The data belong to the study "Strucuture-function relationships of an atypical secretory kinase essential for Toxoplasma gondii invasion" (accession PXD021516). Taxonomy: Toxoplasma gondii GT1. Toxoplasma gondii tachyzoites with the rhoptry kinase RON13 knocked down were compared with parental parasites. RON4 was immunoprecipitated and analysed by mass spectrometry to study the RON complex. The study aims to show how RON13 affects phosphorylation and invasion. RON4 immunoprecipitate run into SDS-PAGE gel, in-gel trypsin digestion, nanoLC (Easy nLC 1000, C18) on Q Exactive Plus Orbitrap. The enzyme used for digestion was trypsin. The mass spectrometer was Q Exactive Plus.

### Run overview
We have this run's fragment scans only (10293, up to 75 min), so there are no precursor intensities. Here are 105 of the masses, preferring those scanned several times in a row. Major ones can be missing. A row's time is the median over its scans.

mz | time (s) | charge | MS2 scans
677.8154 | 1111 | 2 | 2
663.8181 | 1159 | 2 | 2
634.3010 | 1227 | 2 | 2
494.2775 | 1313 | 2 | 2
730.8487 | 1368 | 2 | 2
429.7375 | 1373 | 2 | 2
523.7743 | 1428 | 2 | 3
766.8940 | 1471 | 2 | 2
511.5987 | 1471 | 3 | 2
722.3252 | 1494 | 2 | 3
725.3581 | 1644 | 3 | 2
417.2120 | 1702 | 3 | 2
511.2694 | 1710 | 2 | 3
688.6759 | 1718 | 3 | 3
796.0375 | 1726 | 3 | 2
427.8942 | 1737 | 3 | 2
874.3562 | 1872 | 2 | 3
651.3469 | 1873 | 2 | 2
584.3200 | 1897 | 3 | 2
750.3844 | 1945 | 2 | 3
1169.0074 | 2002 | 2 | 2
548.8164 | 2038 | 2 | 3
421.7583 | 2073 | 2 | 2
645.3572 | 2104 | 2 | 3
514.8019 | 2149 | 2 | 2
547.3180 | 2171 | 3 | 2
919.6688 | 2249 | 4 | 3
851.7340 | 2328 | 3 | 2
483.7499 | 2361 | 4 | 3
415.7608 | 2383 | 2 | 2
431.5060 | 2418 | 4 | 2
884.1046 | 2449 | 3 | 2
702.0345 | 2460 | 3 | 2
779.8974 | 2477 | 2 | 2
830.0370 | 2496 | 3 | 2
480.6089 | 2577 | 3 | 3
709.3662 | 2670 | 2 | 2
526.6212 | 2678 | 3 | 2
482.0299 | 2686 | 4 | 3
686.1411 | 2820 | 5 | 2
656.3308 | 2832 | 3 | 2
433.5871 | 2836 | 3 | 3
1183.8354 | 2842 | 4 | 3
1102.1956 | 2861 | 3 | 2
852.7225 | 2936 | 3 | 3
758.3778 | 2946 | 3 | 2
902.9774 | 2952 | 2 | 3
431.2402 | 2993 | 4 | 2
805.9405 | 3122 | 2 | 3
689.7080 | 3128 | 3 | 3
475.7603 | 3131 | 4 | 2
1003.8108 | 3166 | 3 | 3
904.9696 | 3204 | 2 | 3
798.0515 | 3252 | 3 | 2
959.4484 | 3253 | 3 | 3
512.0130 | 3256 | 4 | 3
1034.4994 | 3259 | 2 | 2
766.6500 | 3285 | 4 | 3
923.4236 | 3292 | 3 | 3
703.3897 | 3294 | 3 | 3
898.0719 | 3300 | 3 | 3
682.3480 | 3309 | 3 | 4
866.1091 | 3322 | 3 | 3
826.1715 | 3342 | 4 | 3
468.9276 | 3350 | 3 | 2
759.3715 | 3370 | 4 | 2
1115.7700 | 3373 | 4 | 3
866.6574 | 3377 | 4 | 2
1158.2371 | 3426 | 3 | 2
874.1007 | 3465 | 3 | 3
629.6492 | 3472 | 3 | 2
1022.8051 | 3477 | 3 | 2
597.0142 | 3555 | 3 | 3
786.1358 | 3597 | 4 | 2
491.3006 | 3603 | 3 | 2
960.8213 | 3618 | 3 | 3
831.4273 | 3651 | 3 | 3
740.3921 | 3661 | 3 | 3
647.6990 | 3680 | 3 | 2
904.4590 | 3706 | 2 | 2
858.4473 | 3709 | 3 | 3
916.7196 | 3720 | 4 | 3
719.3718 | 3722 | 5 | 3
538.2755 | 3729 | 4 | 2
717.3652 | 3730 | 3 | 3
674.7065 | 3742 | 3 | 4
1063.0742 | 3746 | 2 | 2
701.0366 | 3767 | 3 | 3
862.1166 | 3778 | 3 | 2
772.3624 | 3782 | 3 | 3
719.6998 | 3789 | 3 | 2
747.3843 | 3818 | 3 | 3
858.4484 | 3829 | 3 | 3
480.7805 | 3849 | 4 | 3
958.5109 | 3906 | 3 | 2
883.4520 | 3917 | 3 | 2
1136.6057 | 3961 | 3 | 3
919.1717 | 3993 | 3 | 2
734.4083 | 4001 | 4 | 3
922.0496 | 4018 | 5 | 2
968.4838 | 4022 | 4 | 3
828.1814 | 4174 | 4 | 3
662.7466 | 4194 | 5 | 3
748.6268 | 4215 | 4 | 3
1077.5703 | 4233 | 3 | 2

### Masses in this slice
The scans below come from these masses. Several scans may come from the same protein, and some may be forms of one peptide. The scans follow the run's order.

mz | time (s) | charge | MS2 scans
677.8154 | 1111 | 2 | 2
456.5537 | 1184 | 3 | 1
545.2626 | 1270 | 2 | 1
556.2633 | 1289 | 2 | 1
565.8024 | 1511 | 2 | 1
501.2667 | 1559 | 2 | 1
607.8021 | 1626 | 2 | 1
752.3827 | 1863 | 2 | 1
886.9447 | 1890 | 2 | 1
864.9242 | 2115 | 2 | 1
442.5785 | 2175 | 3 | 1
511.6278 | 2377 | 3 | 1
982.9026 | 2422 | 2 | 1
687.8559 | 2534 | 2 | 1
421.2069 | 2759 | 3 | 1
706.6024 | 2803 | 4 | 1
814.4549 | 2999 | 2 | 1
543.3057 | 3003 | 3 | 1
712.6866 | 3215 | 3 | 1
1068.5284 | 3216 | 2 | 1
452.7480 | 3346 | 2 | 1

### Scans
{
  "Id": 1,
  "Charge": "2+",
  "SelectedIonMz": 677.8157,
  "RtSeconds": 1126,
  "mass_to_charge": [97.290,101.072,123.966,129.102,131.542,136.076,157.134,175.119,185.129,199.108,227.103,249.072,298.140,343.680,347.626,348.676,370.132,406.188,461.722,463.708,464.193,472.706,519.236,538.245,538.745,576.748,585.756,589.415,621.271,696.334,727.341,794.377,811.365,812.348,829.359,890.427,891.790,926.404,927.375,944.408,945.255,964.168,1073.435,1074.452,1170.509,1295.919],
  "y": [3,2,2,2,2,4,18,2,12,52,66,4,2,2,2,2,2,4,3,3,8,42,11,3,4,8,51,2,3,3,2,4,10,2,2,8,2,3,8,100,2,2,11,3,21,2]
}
Shortlist:
1. IAPEPERGQQDD: 90%
Source protein: T-complex protein 1 subunit alpha (TGGT1_229990, A0A125YJ01)
Annotation: [(101.072, "imm(Q)"), (157.134, "a2"), (185.129, "b2"), (199.108, "int. PE-CO"), (227.103, "int. PE"), (249.072, "y2"), (298.140, "int. APE"), (463.708, "y8-H2O²⁺"), (464.193, "y8-NH3²⁺"), (472.706, "y8²⁺"), (576.748, "y10-H2O²⁺"), (585.756, "y10²⁺"), (621.271, "y11²⁺"), (926.404, "y8-H2O"), (927.375, "y8-NH3"), (944.408, "y8"), (1073.435, "y9"), (1170.509, "y10")]

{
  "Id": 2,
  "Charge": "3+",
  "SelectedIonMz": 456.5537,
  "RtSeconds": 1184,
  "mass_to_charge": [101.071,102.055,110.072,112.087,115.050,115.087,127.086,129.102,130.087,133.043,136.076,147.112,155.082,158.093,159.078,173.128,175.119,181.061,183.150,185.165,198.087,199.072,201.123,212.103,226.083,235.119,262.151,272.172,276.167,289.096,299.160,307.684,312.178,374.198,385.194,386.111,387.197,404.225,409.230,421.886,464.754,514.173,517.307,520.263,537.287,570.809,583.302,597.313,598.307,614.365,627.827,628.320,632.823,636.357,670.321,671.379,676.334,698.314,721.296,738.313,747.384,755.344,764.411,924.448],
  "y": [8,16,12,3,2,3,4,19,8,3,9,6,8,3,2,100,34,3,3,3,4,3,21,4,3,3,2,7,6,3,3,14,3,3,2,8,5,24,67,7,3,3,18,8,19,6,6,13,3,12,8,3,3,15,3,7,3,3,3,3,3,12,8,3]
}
Shortlist:
1. SLENC[Carbamidomethyl]QVQPHR: 99%
Source protein: MCM2/3/5 family protein (TGGT1_216730, S7VUI4)
Annotation: [(101.071, "imm(Q)"), (102.055, "imm(E)"), (110.072, "imm(H)"), (112.087, "imm(R-NH3)"), (133.043, "imm(C(cam))"), (158.093, "y1-NH3"), (173.128, "a2"), (175.119, "y1"), (201.123, "b2"), (235.119, "int. PH"), (289.096, "int. C[Carbamidomethyl]Q"), (312.178, "y2"), (374.198, "y6-NH3²⁺"), (409.230, "y3"), (520.263, "y4-NH3"), (537.287, "y4"), (636.357, "y5"), (747.384, "y6-NH3"), (764.411, "y6"), (924.448, "y7")]

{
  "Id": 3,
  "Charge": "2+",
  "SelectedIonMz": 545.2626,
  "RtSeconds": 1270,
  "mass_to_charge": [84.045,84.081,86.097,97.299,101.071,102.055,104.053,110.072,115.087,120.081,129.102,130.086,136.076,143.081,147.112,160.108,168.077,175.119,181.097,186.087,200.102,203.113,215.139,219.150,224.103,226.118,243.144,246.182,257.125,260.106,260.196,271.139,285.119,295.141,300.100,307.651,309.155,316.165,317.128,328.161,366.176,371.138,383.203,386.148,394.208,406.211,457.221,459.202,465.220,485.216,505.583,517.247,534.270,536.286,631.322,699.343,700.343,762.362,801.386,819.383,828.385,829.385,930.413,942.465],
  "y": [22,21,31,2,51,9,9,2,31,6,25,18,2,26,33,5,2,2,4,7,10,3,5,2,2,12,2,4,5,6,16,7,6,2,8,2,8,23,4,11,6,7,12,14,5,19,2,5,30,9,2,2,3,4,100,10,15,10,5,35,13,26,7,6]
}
Shortlist:
1. AAQGMPQC[Carbamidomethyl]VK: 99%
Source protein: T-complex protein 1 subunit alpha (TGGT1_229990, A0A125YJ01)
Annotation: [(84.045, "imm(Q-NH3)"), (84.081, "imm(K-NH3)"), (101.071, "imm(Q)"), (104.053, "imm(M)"), (115.087, "a2"), (129.102, "y1-H2O"), (130.086, "y1-NH3"), (143.081, "b2"), (147.112, "y1"), (186.087, "int. QG"), (200.102, "int. AQ"), (226.118, "int. PQ"), (243.144, "a3"), (246.182, "y2"), (257.125, "int. AQG"), (260.106, "int. C[Carbamidomethyl]V"), (271.139, "b3"), (307.651, "y5-NH3²⁺"), (316.165, "y5²⁺"), (317.128, "int. QGM"), (328.161, "b4"), (386.148, "int. PQC[Carbamidomethyl]"), (406.211, "y3"), (459.202, "b5"), (485.216, "int. PQC[Carbamidomethyl]V"), (517.247, "y4-NH3"), (534.270, "y4"), (631.322, "y5"), (762.362, "y6"), (819.383, "y7"), (930.413, "y8-NH3")]

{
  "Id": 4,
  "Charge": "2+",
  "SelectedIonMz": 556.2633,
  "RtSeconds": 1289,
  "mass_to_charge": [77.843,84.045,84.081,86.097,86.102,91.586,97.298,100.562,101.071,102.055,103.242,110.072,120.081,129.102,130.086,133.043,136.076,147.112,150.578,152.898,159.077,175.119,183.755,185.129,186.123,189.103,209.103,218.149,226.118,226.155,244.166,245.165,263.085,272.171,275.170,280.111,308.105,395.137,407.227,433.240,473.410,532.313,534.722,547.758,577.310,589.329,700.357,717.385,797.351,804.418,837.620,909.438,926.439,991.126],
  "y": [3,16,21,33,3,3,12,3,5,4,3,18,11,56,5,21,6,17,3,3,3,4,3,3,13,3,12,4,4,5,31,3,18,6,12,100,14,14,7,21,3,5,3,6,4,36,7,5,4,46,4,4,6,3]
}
Shortlist:
1. C[Carbamidomethyl]FSQGVGTGAK: 99%
Source protein: MCM2/3/5 family protein (TGGT1_216730, S7VUI4)
Annotation: [(84.045, "imm(Q-NH3)"), (84.081, "imm(K-NH3)"), (101.071, "imm(Q)"), (120.081, "imm(F)"), (129.102, "y1-H2O"), (130.086, "y1-NH3"), (133.043, "a1"), (147.112, "y1"), (159.077, "int. GT"), (218.149, "y2"), (275.170, "y3"), (280.111, "a2"), (308.105, "b2"), (395.137, "b3"), (433.240, "y5"), (589.329, "y7"), (700.357, "y8-NH3"), (717.385, "y8"), (804.418, "y9")]

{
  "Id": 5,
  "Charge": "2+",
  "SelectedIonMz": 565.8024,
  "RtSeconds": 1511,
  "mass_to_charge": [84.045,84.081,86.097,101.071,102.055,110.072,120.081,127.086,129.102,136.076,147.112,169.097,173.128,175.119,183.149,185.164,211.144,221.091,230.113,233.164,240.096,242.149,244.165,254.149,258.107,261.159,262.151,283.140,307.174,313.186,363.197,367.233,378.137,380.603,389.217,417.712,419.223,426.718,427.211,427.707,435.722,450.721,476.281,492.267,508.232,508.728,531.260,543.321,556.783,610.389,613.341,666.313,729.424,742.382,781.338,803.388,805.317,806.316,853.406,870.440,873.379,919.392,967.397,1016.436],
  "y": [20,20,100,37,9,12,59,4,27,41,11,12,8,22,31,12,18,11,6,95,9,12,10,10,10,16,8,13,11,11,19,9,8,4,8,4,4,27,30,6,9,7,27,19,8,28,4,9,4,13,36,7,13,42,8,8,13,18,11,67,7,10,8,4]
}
Shortlist:
1. FIQEHLTSR: 99%
Source protein: T-complex protein 1 subunit alpha (TGGT1_229990, A0A125YJ01)
Annotation: [(84.045, "imm(E-H2O)"), (86.097, "imm(L/I)"), (101.071, "imm(Q)"), (102.055, "imm(E)"), (110.072, "imm(H)"), (120.081, "imm(F)"), (175.119, "y1"), (230.113, "int. QE-CO"), (233.164, "a2"), (240.096, "int. QE-H2O"), (242.149, "int. IQ"), (258.107, "int. QE"), (261.159, "b2"), (262.151, "y2"), (307.174, "y5²⁺"), (363.197, "y3"), (389.217, "b3"), (426.718, "b7-NH3²⁺"), (427.211, "y7-NH3²⁺"), (435.722, "y7²⁺"), (476.281, "y4"), (492.267, "y8²⁺"), (613.341, "y5"), (742.382, "y6"), (853.406, "y7-NH3"), (870.440, "y7")]

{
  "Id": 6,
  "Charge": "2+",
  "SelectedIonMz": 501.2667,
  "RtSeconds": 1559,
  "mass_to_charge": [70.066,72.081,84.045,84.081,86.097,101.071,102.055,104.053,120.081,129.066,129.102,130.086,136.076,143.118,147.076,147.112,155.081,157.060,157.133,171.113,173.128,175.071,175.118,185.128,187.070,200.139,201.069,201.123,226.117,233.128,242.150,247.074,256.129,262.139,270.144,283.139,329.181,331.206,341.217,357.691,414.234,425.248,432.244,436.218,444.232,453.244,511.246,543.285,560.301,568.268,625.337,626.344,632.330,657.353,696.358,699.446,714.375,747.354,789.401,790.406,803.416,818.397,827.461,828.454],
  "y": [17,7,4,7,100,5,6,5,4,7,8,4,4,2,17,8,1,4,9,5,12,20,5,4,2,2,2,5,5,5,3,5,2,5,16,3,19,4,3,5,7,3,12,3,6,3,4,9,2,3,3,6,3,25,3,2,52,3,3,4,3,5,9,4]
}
Shortlist:
1. SSLGPQGLDK: 99%
Source protein: T-complex protein 1 subunit alpha (TGGT1_229990, A0A125YJ01)
Annotation: [(70.066, "imm(P)"), (84.045, "imm(Q-NH3)"), (84.081, "imm(K-NH3)"), (86.097, "imm(L/I)"), (101.071, "imm(Q)"), (129.102, "y1-H2O"), (130.086, "y1-NH3"), (143.118, "int. LG-CO"), (147.076, "a2"), (147.112, "y1"), (155.081, "int. GP"), (157.060, "b2-H2O"), (171.113, "int. LG"), (173.128, "int. SL-CO"), (175.071, "b2"), (201.123, "int. SL"), (226.117, "int. PQ"), (262.139, "y2"), (270.144, "b3-H2O"), (283.139, "int. GPQ"), (329.181, "y6²⁺"), (357.691, "y7²⁺"), (414.234, "y8²⁺"), (432.244, "y4"), (511.246, "int. PQGLD"), (560.301, "y5"), (657.353, "y6"), (714.375, "y7"), (827.461, "y8")]

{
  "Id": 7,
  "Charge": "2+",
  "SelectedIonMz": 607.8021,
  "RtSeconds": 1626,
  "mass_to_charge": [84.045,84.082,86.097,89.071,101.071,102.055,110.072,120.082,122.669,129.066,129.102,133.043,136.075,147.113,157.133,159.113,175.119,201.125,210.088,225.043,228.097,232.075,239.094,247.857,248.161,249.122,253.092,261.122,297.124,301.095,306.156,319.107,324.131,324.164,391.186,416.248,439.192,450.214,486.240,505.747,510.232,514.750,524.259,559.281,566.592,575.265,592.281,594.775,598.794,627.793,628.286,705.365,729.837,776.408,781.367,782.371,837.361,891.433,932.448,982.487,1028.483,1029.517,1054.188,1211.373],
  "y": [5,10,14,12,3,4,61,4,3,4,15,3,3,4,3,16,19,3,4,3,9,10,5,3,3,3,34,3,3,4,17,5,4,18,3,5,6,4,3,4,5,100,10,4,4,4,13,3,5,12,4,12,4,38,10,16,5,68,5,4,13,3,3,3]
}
Shortlist:
1. SVHDALC[Carbamidomethyl]AVSR: 99%
Source protein: T-complex protein 1 subunit alpha (TGGT1_229990, A0A125YJ01)
Annotation: [(86.097, "imm(L/I)"), (110.072, "imm(H)"), (133.043, "imm(C(cam))"), (159.113, "a2"), (175.119, "y1"), (232.075, "int. C[Carbamidomethyl]A"), (253.092, "int. HD"), (306.156, "b3-H2O"), (324.131, "int. HDA"), (324.164, "b3"), (439.192, "b4"), (505.747, "y9-H2O²⁺"), (510.232, "b5"), (514.750, "y9²⁺"), (575.265, "y5-NH3"), (592.281, "y5"), (598.794, "parent-H2O²⁺"), (705.365, "y6"), (776.408, "y7"), (891.433, "y8"), (1028.483, "y9")]

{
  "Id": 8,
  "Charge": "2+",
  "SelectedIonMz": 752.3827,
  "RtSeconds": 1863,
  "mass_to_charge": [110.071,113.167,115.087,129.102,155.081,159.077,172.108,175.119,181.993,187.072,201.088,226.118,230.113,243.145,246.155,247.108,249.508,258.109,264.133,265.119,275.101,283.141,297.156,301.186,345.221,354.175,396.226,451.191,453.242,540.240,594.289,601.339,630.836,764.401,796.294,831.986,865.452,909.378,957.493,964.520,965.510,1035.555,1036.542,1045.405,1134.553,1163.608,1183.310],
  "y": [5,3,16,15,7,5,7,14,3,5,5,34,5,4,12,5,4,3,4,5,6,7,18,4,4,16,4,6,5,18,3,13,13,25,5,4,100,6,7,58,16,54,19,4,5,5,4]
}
Shortlist:
1. DAGPQAVTYQQVAR: 99%
Source protein: Mediator complex subunit MED11 (TGGT1_254520, A0A125YY51)
Annotation: [(155.081, "int. GP"), (159.077, "a2"), (175.119, "y1"), (187.072, "b2"), (226.118, "int. PQ"), (246.155, "y2"), (247.108, "int. TY-H2O"), (265.119, "int. TY"), (283.141, "int. GPQ"), (297.156, "int. PQA"), (345.221, "y3"), (354.175, "int. AGPQ"), (396.226, "int. PQAV"), (451.191, "b5-H2O"), (540.240, "b6"), (601.339, "y5"), (630.836, "y11²⁺"), (764.401, "y6"), (865.452, "y7"), (964.520, "y8"), (1035.555, "y9"), (1163.608, "y10")]

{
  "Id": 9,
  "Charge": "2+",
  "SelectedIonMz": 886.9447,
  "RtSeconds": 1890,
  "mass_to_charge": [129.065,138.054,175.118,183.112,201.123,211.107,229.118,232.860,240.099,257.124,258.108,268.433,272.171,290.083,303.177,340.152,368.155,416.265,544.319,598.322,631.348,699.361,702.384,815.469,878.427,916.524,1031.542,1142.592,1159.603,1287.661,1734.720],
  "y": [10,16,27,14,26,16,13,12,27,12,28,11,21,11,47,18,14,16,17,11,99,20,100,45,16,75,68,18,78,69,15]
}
Shortlist:
1. EVEQQQDTLASQIQR: 99%
Source protein: Mediator complex subunit MED11 (TGGT1_254520, A0A125YY51)
Annotation: [(175.118, "y1"), (201.123, "a2"), (211.107, "b2-H2O"), (229.118, "b2"), (240.099, "int. EQ-H2O"), (257.124, "int. QQ"), (258.108, "int. EQ"), (303.177, "y2"), (340.152, "b3-H2O"), (416.265, "y3"), (544.319, "y4"), (631.348, "y5"), (699.361, "y12-H2O²⁺"), (702.384, "y6"), (815.469, "y7"), (878.427, "parent-NH3²⁺"), (916.524, "y8"), (1031.542, "y9"), (1142.592, "y10-NH3"), (1159.603, "y10"), (1287.661, "y11")]

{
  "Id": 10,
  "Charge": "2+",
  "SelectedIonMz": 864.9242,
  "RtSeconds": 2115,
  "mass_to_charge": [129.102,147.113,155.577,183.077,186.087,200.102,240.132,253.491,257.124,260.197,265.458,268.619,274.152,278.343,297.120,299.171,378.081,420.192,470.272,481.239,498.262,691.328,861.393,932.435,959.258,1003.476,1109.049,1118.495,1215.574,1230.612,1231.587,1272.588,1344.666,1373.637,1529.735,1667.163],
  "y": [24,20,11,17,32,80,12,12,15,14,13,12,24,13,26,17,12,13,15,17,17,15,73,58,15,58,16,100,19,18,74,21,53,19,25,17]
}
Shortlist:
1. AQGQLLDAAGNGDEELK: 99%
Source protein: T-complex protein 1 subunit alpha (TGGT1_229990, A0A125YJ01)
Annotation: [(129.102, "y1-H2O"), (147.113, "y1"), (183.077, "b2-NH3"), (186.087, "int. QG"), (200.102, "b2"), (257.124, "b3"), (260.197, "y2"), (299.171, "int. GQL"), (470.272, "a5"), (481.239, "b5-NH3"), (498.262, "b5"), (861.393, "y8"), (932.435, "y9"), (1003.476, "y10"), (1118.495, "y11"), (1231.587, "y12"), (1344.666, "y13"), (1529.735, "y15")]

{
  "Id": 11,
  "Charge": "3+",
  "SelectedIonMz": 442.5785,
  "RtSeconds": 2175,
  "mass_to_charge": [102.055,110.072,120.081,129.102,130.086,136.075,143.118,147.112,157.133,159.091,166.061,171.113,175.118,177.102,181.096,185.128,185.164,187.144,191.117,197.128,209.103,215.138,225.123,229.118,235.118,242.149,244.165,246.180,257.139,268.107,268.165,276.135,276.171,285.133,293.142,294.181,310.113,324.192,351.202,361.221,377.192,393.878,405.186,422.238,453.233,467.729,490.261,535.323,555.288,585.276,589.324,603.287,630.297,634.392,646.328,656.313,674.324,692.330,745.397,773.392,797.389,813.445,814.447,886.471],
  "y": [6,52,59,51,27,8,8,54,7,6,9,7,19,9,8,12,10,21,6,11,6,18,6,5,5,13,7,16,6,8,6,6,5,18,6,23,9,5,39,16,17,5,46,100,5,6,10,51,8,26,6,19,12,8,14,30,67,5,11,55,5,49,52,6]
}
Shortlist:
1. EGVHPTAVIAGFK: 99%
Source protein: T-complex protein 1 subunit alpha (TGGT1_229990, A0A125YJ01)
Annotation: [(102.055, "a1"), (110.072, "imm(H)"), (120.081, "imm(F)"), (129.102, "y1-H2O"), (130.086, "y1-NH3"), (143.118, "int. AV-CO"), (147.112, "y1"), (157.133, "int. IA-CO"), (171.113, "int. AV"), (185.128, "int. IA"), (235.118, "int. HP"), (242.149, "int. IAG"), (268.165, "y5²⁺"), (276.135, "int. AGF"), (276.171, "y2-H2O"), (294.181, "y2"), (351.202, "y3"), (405.186, "b4-H2O"), (422.238, "y4"), (535.323, "y5"), (603.287, "b6-H2O"), (634.392, "y6"), (674.324, "b7-H2O"), (692.330, "b7"), (773.392, "b8-H2O"), (886.471, "b9-H2O")]

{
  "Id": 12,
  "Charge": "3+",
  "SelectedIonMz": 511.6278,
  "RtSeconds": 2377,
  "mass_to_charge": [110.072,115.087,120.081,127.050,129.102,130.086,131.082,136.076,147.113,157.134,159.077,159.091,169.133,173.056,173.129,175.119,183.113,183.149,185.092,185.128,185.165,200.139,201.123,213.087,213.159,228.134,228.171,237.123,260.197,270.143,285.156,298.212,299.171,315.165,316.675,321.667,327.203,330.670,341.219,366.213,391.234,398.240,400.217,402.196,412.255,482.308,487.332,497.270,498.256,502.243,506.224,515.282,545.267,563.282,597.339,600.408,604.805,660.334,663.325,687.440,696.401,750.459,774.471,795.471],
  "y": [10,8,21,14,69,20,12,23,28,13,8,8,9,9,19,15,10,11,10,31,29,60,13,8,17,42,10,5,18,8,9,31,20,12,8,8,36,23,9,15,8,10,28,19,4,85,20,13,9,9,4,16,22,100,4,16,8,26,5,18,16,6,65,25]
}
Shortlist:
1. GDVKYPVSSINIIK: 99%
Source protein: T-complex protein 1 subunit alpha (TGGT1_229990, A0A125YJ01)
Annotation: [(129.102, "y1-H2O"), (130.086, "y1-NH3"), (136.076, "imm(Y)"), (147.113, "y1"), (173.056, "b2"), (260.197, "y2"), (315.165, "int. SIN"), (321.667, "b6-H2O²⁺"), (330.670, "b6²⁺"), (341.219, "int. INI"), (391.234, "int. VKY"), (400.217, "b4"), (402.196, "int. SSIN"), (545.267, "b5-H2O"), (563.282, "b5"), (600.408, "y5"), (660.334, "b6"), (687.440, "y6"), (774.471, "y7")]
Likely co-fragmented peptide: NLVVDPLPR/2 at m/z 511.80, with y1 175.119, b2 228.134, b3 327.203, y4 482.308, y5 597.339, y6 696.401, y7 795.471

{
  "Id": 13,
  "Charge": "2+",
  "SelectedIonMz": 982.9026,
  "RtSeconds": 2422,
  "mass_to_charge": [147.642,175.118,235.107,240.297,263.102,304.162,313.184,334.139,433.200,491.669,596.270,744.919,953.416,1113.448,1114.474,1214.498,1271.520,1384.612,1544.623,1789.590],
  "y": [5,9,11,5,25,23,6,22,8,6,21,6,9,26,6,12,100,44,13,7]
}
Shortlist:
1. FDASC[Carbamidomethyl]LGTC[Carbamidomethyl]EEVYEER: 99%
Source protein: T-complex protein 1 subunit alpha (TGGT1_229990, A0A125YJ01)
Annotation: [(175.118, "y1"), (235.107, "a2"), (263.102, "b2"), (304.162, "y2"), (334.139, "b3"), (433.200, "y3"), (596.270, "y4"), (953.416, "y7"), (1113.448, "y8"), (1214.498, "y9"), (1271.520, "y10"), (1384.612, "y11"), (1544.623, "y12")]

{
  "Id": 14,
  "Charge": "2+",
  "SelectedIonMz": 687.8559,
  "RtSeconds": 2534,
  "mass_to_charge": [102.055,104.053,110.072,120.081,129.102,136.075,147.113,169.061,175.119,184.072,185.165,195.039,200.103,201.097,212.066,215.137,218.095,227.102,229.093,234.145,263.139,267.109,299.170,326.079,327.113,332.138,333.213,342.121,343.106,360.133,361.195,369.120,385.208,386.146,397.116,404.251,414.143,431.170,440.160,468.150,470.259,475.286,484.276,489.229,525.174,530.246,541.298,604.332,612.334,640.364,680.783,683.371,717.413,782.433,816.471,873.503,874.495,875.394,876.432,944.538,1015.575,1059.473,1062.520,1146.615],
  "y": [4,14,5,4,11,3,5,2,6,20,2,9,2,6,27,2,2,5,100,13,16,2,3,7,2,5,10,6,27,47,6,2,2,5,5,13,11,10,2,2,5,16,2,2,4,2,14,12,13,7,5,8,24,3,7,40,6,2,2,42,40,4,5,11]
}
Shortlist:
1. NNMAAGVIEAAVSK: 99%
Source protein: T-complex protein 1 subunit alpha (TGGT1_229990, A0A125YJ01)
Annotation: [(102.055, "imm(E)"), (104.053, "imm(M)"), (129.102, "y1-H2O"), (147.113, "y1"), (200.103, "int. AAG"), (201.097, "a2"), (212.066, "b2-NH3"), (229.093, "b2"), (234.145, "y2"), (299.170, "int. AAGV"), (332.138, "a3"), (333.213, "y3"), (342.121, "b3-H2O"), (343.106, "b3-NH3"), (360.133, "b3"), (385.208, "int. IEAA"), (404.251, "y4"), (414.143, "b4-NH3"), (431.170, "b4"), (475.286, "y5"), (604.332, "y6"), (717.413, "y7"), (873.503, "y9"), (944.538, "y10"), (1015.575, "y11"), (1146.615, "y12")]

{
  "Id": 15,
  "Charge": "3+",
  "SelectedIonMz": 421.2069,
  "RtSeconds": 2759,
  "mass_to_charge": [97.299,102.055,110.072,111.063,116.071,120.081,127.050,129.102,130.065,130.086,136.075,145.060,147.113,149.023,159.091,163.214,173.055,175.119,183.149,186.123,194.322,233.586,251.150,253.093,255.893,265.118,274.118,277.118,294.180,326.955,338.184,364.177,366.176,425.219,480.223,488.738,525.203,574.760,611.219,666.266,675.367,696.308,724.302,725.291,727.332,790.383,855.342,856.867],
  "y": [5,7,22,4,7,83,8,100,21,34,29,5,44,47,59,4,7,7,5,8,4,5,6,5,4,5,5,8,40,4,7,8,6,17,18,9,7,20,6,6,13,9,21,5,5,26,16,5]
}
Shortlist:
1. IGDWDHLMFK: 99%
Source protein: T-complex protein 1 subunit alpha (TGGT1_229990, A0A125YJ01)
Annotation: [(110.072, "imm(H)"), (120.081, "imm(F)"), (129.102, "y1-H2O"), (130.086, "y1-NH3"), (145.060, "int. GD-CO"), (147.113, "y1"), (159.091, "imm(W)"), (173.055, "int. GD"), (251.150, "int. HL"), (253.093, "int. DH"), (294.180, "y2"), (338.184, "y5²⁺"), (366.176, "int. DHL"), (425.219, "y3"), (480.223, "y7-NH3²⁺"), (488.738, "y7²⁺"), (574.760, "y9²⁺"), (675.367, "y5"), (696.308, "a6"), (724.302, "b6"), (790.383, "y6")]

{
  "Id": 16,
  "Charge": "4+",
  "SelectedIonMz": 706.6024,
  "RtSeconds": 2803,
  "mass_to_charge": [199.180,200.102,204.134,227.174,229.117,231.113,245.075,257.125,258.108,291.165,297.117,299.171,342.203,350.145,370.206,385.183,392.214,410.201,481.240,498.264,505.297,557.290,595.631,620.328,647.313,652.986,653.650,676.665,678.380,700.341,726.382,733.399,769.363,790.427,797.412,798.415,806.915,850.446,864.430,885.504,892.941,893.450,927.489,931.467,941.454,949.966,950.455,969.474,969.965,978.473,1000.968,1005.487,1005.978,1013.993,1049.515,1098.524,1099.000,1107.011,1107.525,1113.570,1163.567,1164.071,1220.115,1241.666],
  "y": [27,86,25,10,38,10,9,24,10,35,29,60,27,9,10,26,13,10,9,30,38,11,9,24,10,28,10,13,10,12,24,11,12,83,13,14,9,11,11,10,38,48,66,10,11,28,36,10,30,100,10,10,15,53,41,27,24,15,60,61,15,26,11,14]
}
Compared with scan 10, this peptide measures about 1094.55 Da heavier. Recurring here: scan 10's b2, b3 and b5. Moved by the same mass: scan 10's y1 to 1241.666 (y11 here).
Shortlist:
1. AQGQLLDAAGNGDEELKWHGLDLTSGK: 99%
Source protein: T-complex protein 1 subunit alpha (TGGT1_229990, A0A125YJ01)
Annotation: [(199.180, "int. LL-CO"), (200.102, "b2"), (204.134, "y2"), (227.174, "int. LL"), (229.117, "int. LD"), (245.075, "int. DE"), (257.125, "b3"), (258.108, "int. DAA"), (291.165, "y3"), (299.171, "int. GQL"), (342.203, "int. LLD"), (385.183, "b4"), (392.214, "y4"), (481.240, "b5-NH3"), (498.264, "b5"), (505.297, "y5"), (557.290, "y10²⁺"), (595.631, "y16³⁺"), (620.328, "y6"), (726.382, "b7"), (733.399, "y7"), (790.427, "y8"), (797.412, "b8"), (798.415, "y14-NH3²⁺"), (806.915, "y14²⁺"), (850.446, "b9-H2O"), (864.430, "y15²⁺"), (892.941, "y16²⁺"), (893.450, "y16²⁺ M+1"), (927.489, "y9"), (941.454, "y17-NH3²⁺"), (949.966, "y17²⁺"), (969.474, "y18-H2O²⁺"), (969.965, "y18-NH3²⁺"), (978.473, "y18²⁺"), (1005.487, "y19-NH3²⁺"), (1013.993, "y19²⁺"), (1049.515, "y20²⁺"), (1098.524, "y21-NH3²⁺"), (1107.011, "y21²⁺"), (1113.570, "y10"), (1163.567, "y22²⁺"), (1164.071, "y22²⁺ M+1"), (1220.115, "y23²⁺"), (1241.666, "y11")]

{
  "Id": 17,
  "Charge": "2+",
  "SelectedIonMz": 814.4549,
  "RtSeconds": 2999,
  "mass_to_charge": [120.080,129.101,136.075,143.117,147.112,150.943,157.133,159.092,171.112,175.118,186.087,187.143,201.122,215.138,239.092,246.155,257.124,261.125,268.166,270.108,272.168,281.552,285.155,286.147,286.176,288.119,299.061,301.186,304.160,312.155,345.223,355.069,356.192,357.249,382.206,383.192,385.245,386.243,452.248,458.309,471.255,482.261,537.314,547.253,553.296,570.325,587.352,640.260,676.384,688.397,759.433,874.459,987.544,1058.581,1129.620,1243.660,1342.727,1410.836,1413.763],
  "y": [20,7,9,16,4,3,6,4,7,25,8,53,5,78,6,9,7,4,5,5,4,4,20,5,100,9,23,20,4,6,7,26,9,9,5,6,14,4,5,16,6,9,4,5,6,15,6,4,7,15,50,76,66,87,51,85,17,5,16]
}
Shortlist:
1. TLAVNAALDATELVAR: 99%
Source protein: T-complex protein 1 subunit alpha (TGGT1_229990, A0A125YJ01)
Annotation: [(143.117, "int. AV-CO"), (171.112, "int. AV"), (175.118, "y1"), (186.087, "int. NA"), (187.143, "a2"), (215.138, "b2"), (246.155, "y2"), (257.124, "int. NAA"), (268.166, "b3-H2O"), (270.108, "int. DAT-H2O"), (285.155, "int. AVN"), (286.176, "b3"), (288.119, "int. DAT"), (345.223, "y3"), (356.192, "int. AVNA"), (357.249, "a4"), (385.245, "b4"), (458.309, "y4"), (482.261, "b5-NH3"), (553.296, "b6-NH3"), (570.325, "b6"), (587.352, "y5"), (688.397, "y6"), (759.433, "y7"), (874.459, "y8"), (987.544, "y9"), (1058.581, "y10"), (1129.620, "y11"), (1243.660, "y12"), (1342.727, "y13"), (1413.763, "y14")]

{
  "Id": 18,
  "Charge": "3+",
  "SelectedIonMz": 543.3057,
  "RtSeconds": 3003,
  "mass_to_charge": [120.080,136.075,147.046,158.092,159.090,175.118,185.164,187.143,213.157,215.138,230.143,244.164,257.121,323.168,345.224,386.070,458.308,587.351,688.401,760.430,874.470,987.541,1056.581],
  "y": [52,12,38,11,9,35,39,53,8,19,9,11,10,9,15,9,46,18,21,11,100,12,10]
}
Same neutral mass as scan 17, at another charge and at about the same time. Recurring here: that scan's b2, y1, y3, y4, y5, y6, y8 and y9.
Shortlist:
1. TLAVNAALDATELVAR: 99%
Source protein: T-complex protein 1 subunit alpha (TGGT1_229990, A0A125YJ01)
Annotation: [(158.092, "y1-NH3"), (175.118, "y1"), (187.143, "a2"), (215.138, "b2"), (345.224, "y3"), (458.308, "y4"), (587.351, "y5"), (688.401, "y6"), (874.470, "y8"), (987.541, "y9")]

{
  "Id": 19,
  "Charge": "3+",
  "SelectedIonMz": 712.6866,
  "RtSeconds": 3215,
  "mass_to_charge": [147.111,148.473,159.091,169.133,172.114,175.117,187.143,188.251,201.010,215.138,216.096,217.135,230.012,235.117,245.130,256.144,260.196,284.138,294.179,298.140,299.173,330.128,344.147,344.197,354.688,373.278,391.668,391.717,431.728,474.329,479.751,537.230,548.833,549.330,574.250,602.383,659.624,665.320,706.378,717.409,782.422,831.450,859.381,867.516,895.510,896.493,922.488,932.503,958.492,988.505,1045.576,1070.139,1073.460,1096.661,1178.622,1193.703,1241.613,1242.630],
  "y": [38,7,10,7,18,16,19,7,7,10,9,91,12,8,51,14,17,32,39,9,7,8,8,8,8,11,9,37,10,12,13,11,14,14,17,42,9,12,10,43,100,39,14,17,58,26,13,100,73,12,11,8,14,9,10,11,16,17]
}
Shortlist:
1. MLVDDIGDMTITNDGATILK: 90%
Source protein: T-complex protein 1 subunit alpha (TGGT1_229990, A0A125YJ01)
Annotation: [(147.111, "y1"), (187.143, "y3²⁺"), (215.138, "int. TI"), (216.096, "int. TN"), (217.135, "a2"), (245.130, "b2"), (260.196, "y2"), (330.128, "int. VDD"), (344.197, "b3"), (373.278, "y3"), (474.329, "y4"), (574.250, "b5"), (602.383, "y6"), (717.409, "y7"), (831.450, "y8"), (859.381, "b8"), (932.503, "y9"), (1045.576, "y10"), (1073.460, "b10-H2O")]

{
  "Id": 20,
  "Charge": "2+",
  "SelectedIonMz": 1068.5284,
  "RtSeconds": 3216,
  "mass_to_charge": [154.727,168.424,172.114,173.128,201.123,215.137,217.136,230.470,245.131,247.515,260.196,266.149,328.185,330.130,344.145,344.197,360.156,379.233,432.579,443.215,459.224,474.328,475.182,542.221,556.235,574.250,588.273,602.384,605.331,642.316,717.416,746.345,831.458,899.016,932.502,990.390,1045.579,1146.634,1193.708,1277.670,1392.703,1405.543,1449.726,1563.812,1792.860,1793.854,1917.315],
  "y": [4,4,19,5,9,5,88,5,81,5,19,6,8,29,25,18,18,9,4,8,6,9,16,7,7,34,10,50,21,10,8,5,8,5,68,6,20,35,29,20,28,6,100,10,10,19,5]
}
Same neutral mass as scan 19, in a different charge state and at about the same time. Recurring here: that scan's b5, y2, y4, y6, y7, y8, y9 and y10.
Shortlist:
1. MLVDDIGDMTITNDGATILK: 99%
Source protein: T-complex protein 1 subunit alpha (TGGT1_229990, A0A125YJ01)
Annotation: [(215.137, "int. TI"), (217.136, "a2"), (245.131, "b2"), (260.196, "y2"), (328.185, "int. LVD"), (330.130, "int. VDD"), (344.145, "int. DDI"), (344.197, "b3"), (443.215, "int. LVDD"), (459.224, "b4"), (474.328, "y4"), (556.235, "b5-H2O"), (574.250, "b5"), (602.384, "y6"), (717.416, "y7"), (831.458, "y8"), (932.502, "y9"), (1045.579, "y10"), (1146.634, "y11"), (1277.670, "y12"), (1392.703, "y13"), (1449.726, "y14"), (1792.860, "y17"), (1793.854, "y17 M+1")]

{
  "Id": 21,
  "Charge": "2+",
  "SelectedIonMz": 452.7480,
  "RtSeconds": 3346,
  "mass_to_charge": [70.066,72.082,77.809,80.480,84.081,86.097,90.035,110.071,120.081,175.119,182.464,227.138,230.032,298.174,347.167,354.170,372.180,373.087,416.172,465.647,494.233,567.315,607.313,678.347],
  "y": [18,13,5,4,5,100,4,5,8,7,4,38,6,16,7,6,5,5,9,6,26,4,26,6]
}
Shortlist:
1. [Acetyl]-ALAIFGDR: 99%
Source protein: T-complex protein 1 subunit alpha (TGGT1_229990, A0A125YJ01)
Annotation: [(86.097, "imm(L/I)"), (120.081, "imm(F)"), (175.119, "y1"), (227.138, "b2"), (298.174, "b3"), (347.167, "y3"), (494.233, "y4"), (607.313, "y5"), (678.347, "y6")]

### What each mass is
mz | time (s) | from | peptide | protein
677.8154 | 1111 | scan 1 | IAPEPERGQQDD | T-complex protein 1 subunit alpha (A0A125YJ01)
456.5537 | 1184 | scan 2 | SLENC[Carbamidomethyl]QVQPHR | MCM2/3/5 family protein (S7VUI4)
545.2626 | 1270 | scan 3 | AAQGMPQC[Carbamidomethyl]VK | T-complex protein 1 subunit alpha (A0A125YJ01)
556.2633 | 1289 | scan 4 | C[Carbamidomethyl]FSQGVGTGAK | MCM2/3/5 family protein (S7VUI4)
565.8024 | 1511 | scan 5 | FIQEHLTSR | T-complex protein 1 subunit alpha (A0A125YJ01)
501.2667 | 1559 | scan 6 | SSLGPQGLDK | T-complex protein 1 subunit alpha (A0A125YJ01)
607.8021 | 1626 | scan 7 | SVHDALC[Carbamidomethyl]AVSR | T-complex protein 1 subunit alpha (A0A125YJ01)
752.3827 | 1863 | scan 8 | DAGPQAVTYQQVAR | Mediator complex subunit MED11 (A0A125YY51)
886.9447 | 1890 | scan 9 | EVEQQQDTLASQIQR | Mediator complex subunit MED11 (A0A125YY51)
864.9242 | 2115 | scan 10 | AQGQLLDAAGNGDEELK | T-complex protein 1 subunit alpha (A0A125YJ01)
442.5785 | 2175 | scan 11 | EGVHPTAVIAGFK | T-complex protein 1 subunit alpha (A0A125YJ01)
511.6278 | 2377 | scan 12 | GDVKYPVSSINIIK | T-complex protein 1 subunit alpha (A0A125YJ01)
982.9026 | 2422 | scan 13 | FDASC[Carbamidomethyl]LGTC[Carbamidomethyl]EEVYEER | T-complex protein 1 subunit alpha (A0A125YJ01)
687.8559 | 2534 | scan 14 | NNMAAGVIEAAVSK | T-complex protein 1 subunit alpha (A0A125YJ01)
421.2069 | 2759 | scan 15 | IGDWDHLMFK | T-complex protein 1 subunit alpha (A0A125YJ01)
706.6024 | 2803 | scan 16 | AQGQLLDAAGNGDEELKWHGLDLTSGK | T-complex protein 1 subunit alpha (A0A125YJ01)
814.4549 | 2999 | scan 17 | TLAVNAALDATELVAR | T-complex protein 1 subunit alpha (A0A125YJ01)
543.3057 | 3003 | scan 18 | TLAVNAALDATELVAR | T-complex protein 1 subunit alpha (A0A125YJ01)
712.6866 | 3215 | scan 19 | MLVDDIGDMTITNDGATILK | T-complex protein 1 subunit alpha (A0A125YJ01)
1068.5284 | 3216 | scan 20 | MLVDDIGDMTITNDGATILK | T-complex protein 1 subunit alpha (A0A125YJ01)
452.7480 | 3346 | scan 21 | [Acetyl]-ALAIFGDR | T-complex protein 1 subunit alpha (A0A125YJ01)

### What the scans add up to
- Scans 1, 3, 5, 6, 7, 10, 11, 12, 13, 14, 15, 16, 17, 18, 19, 20 and 21: 15 peptides of T-complex protein 1 subunit alpha (TGGT1_229990, A0A125YJ01). These scans cover residues 2-9, 32-61, 108-120, 129-137, 184-197, 219-228, 338-363, 389-399, 449-464, 472-498, 501-514 and 537-548 of its 548 residues.
- Scans 2 and 4: 2 peptides of MCM2/3/5 family protein (TGGT1_216730, S7VUI4). These scans cover residues 662-672 and 769-779 of its 1028 residues.
- Scans 8 and 9: 2 peptides of Mediator complex subunit MED11 (TGGT1_254520, A0A125YY51). These scans cover residues 26-40 and 64-77 of its 153 residues.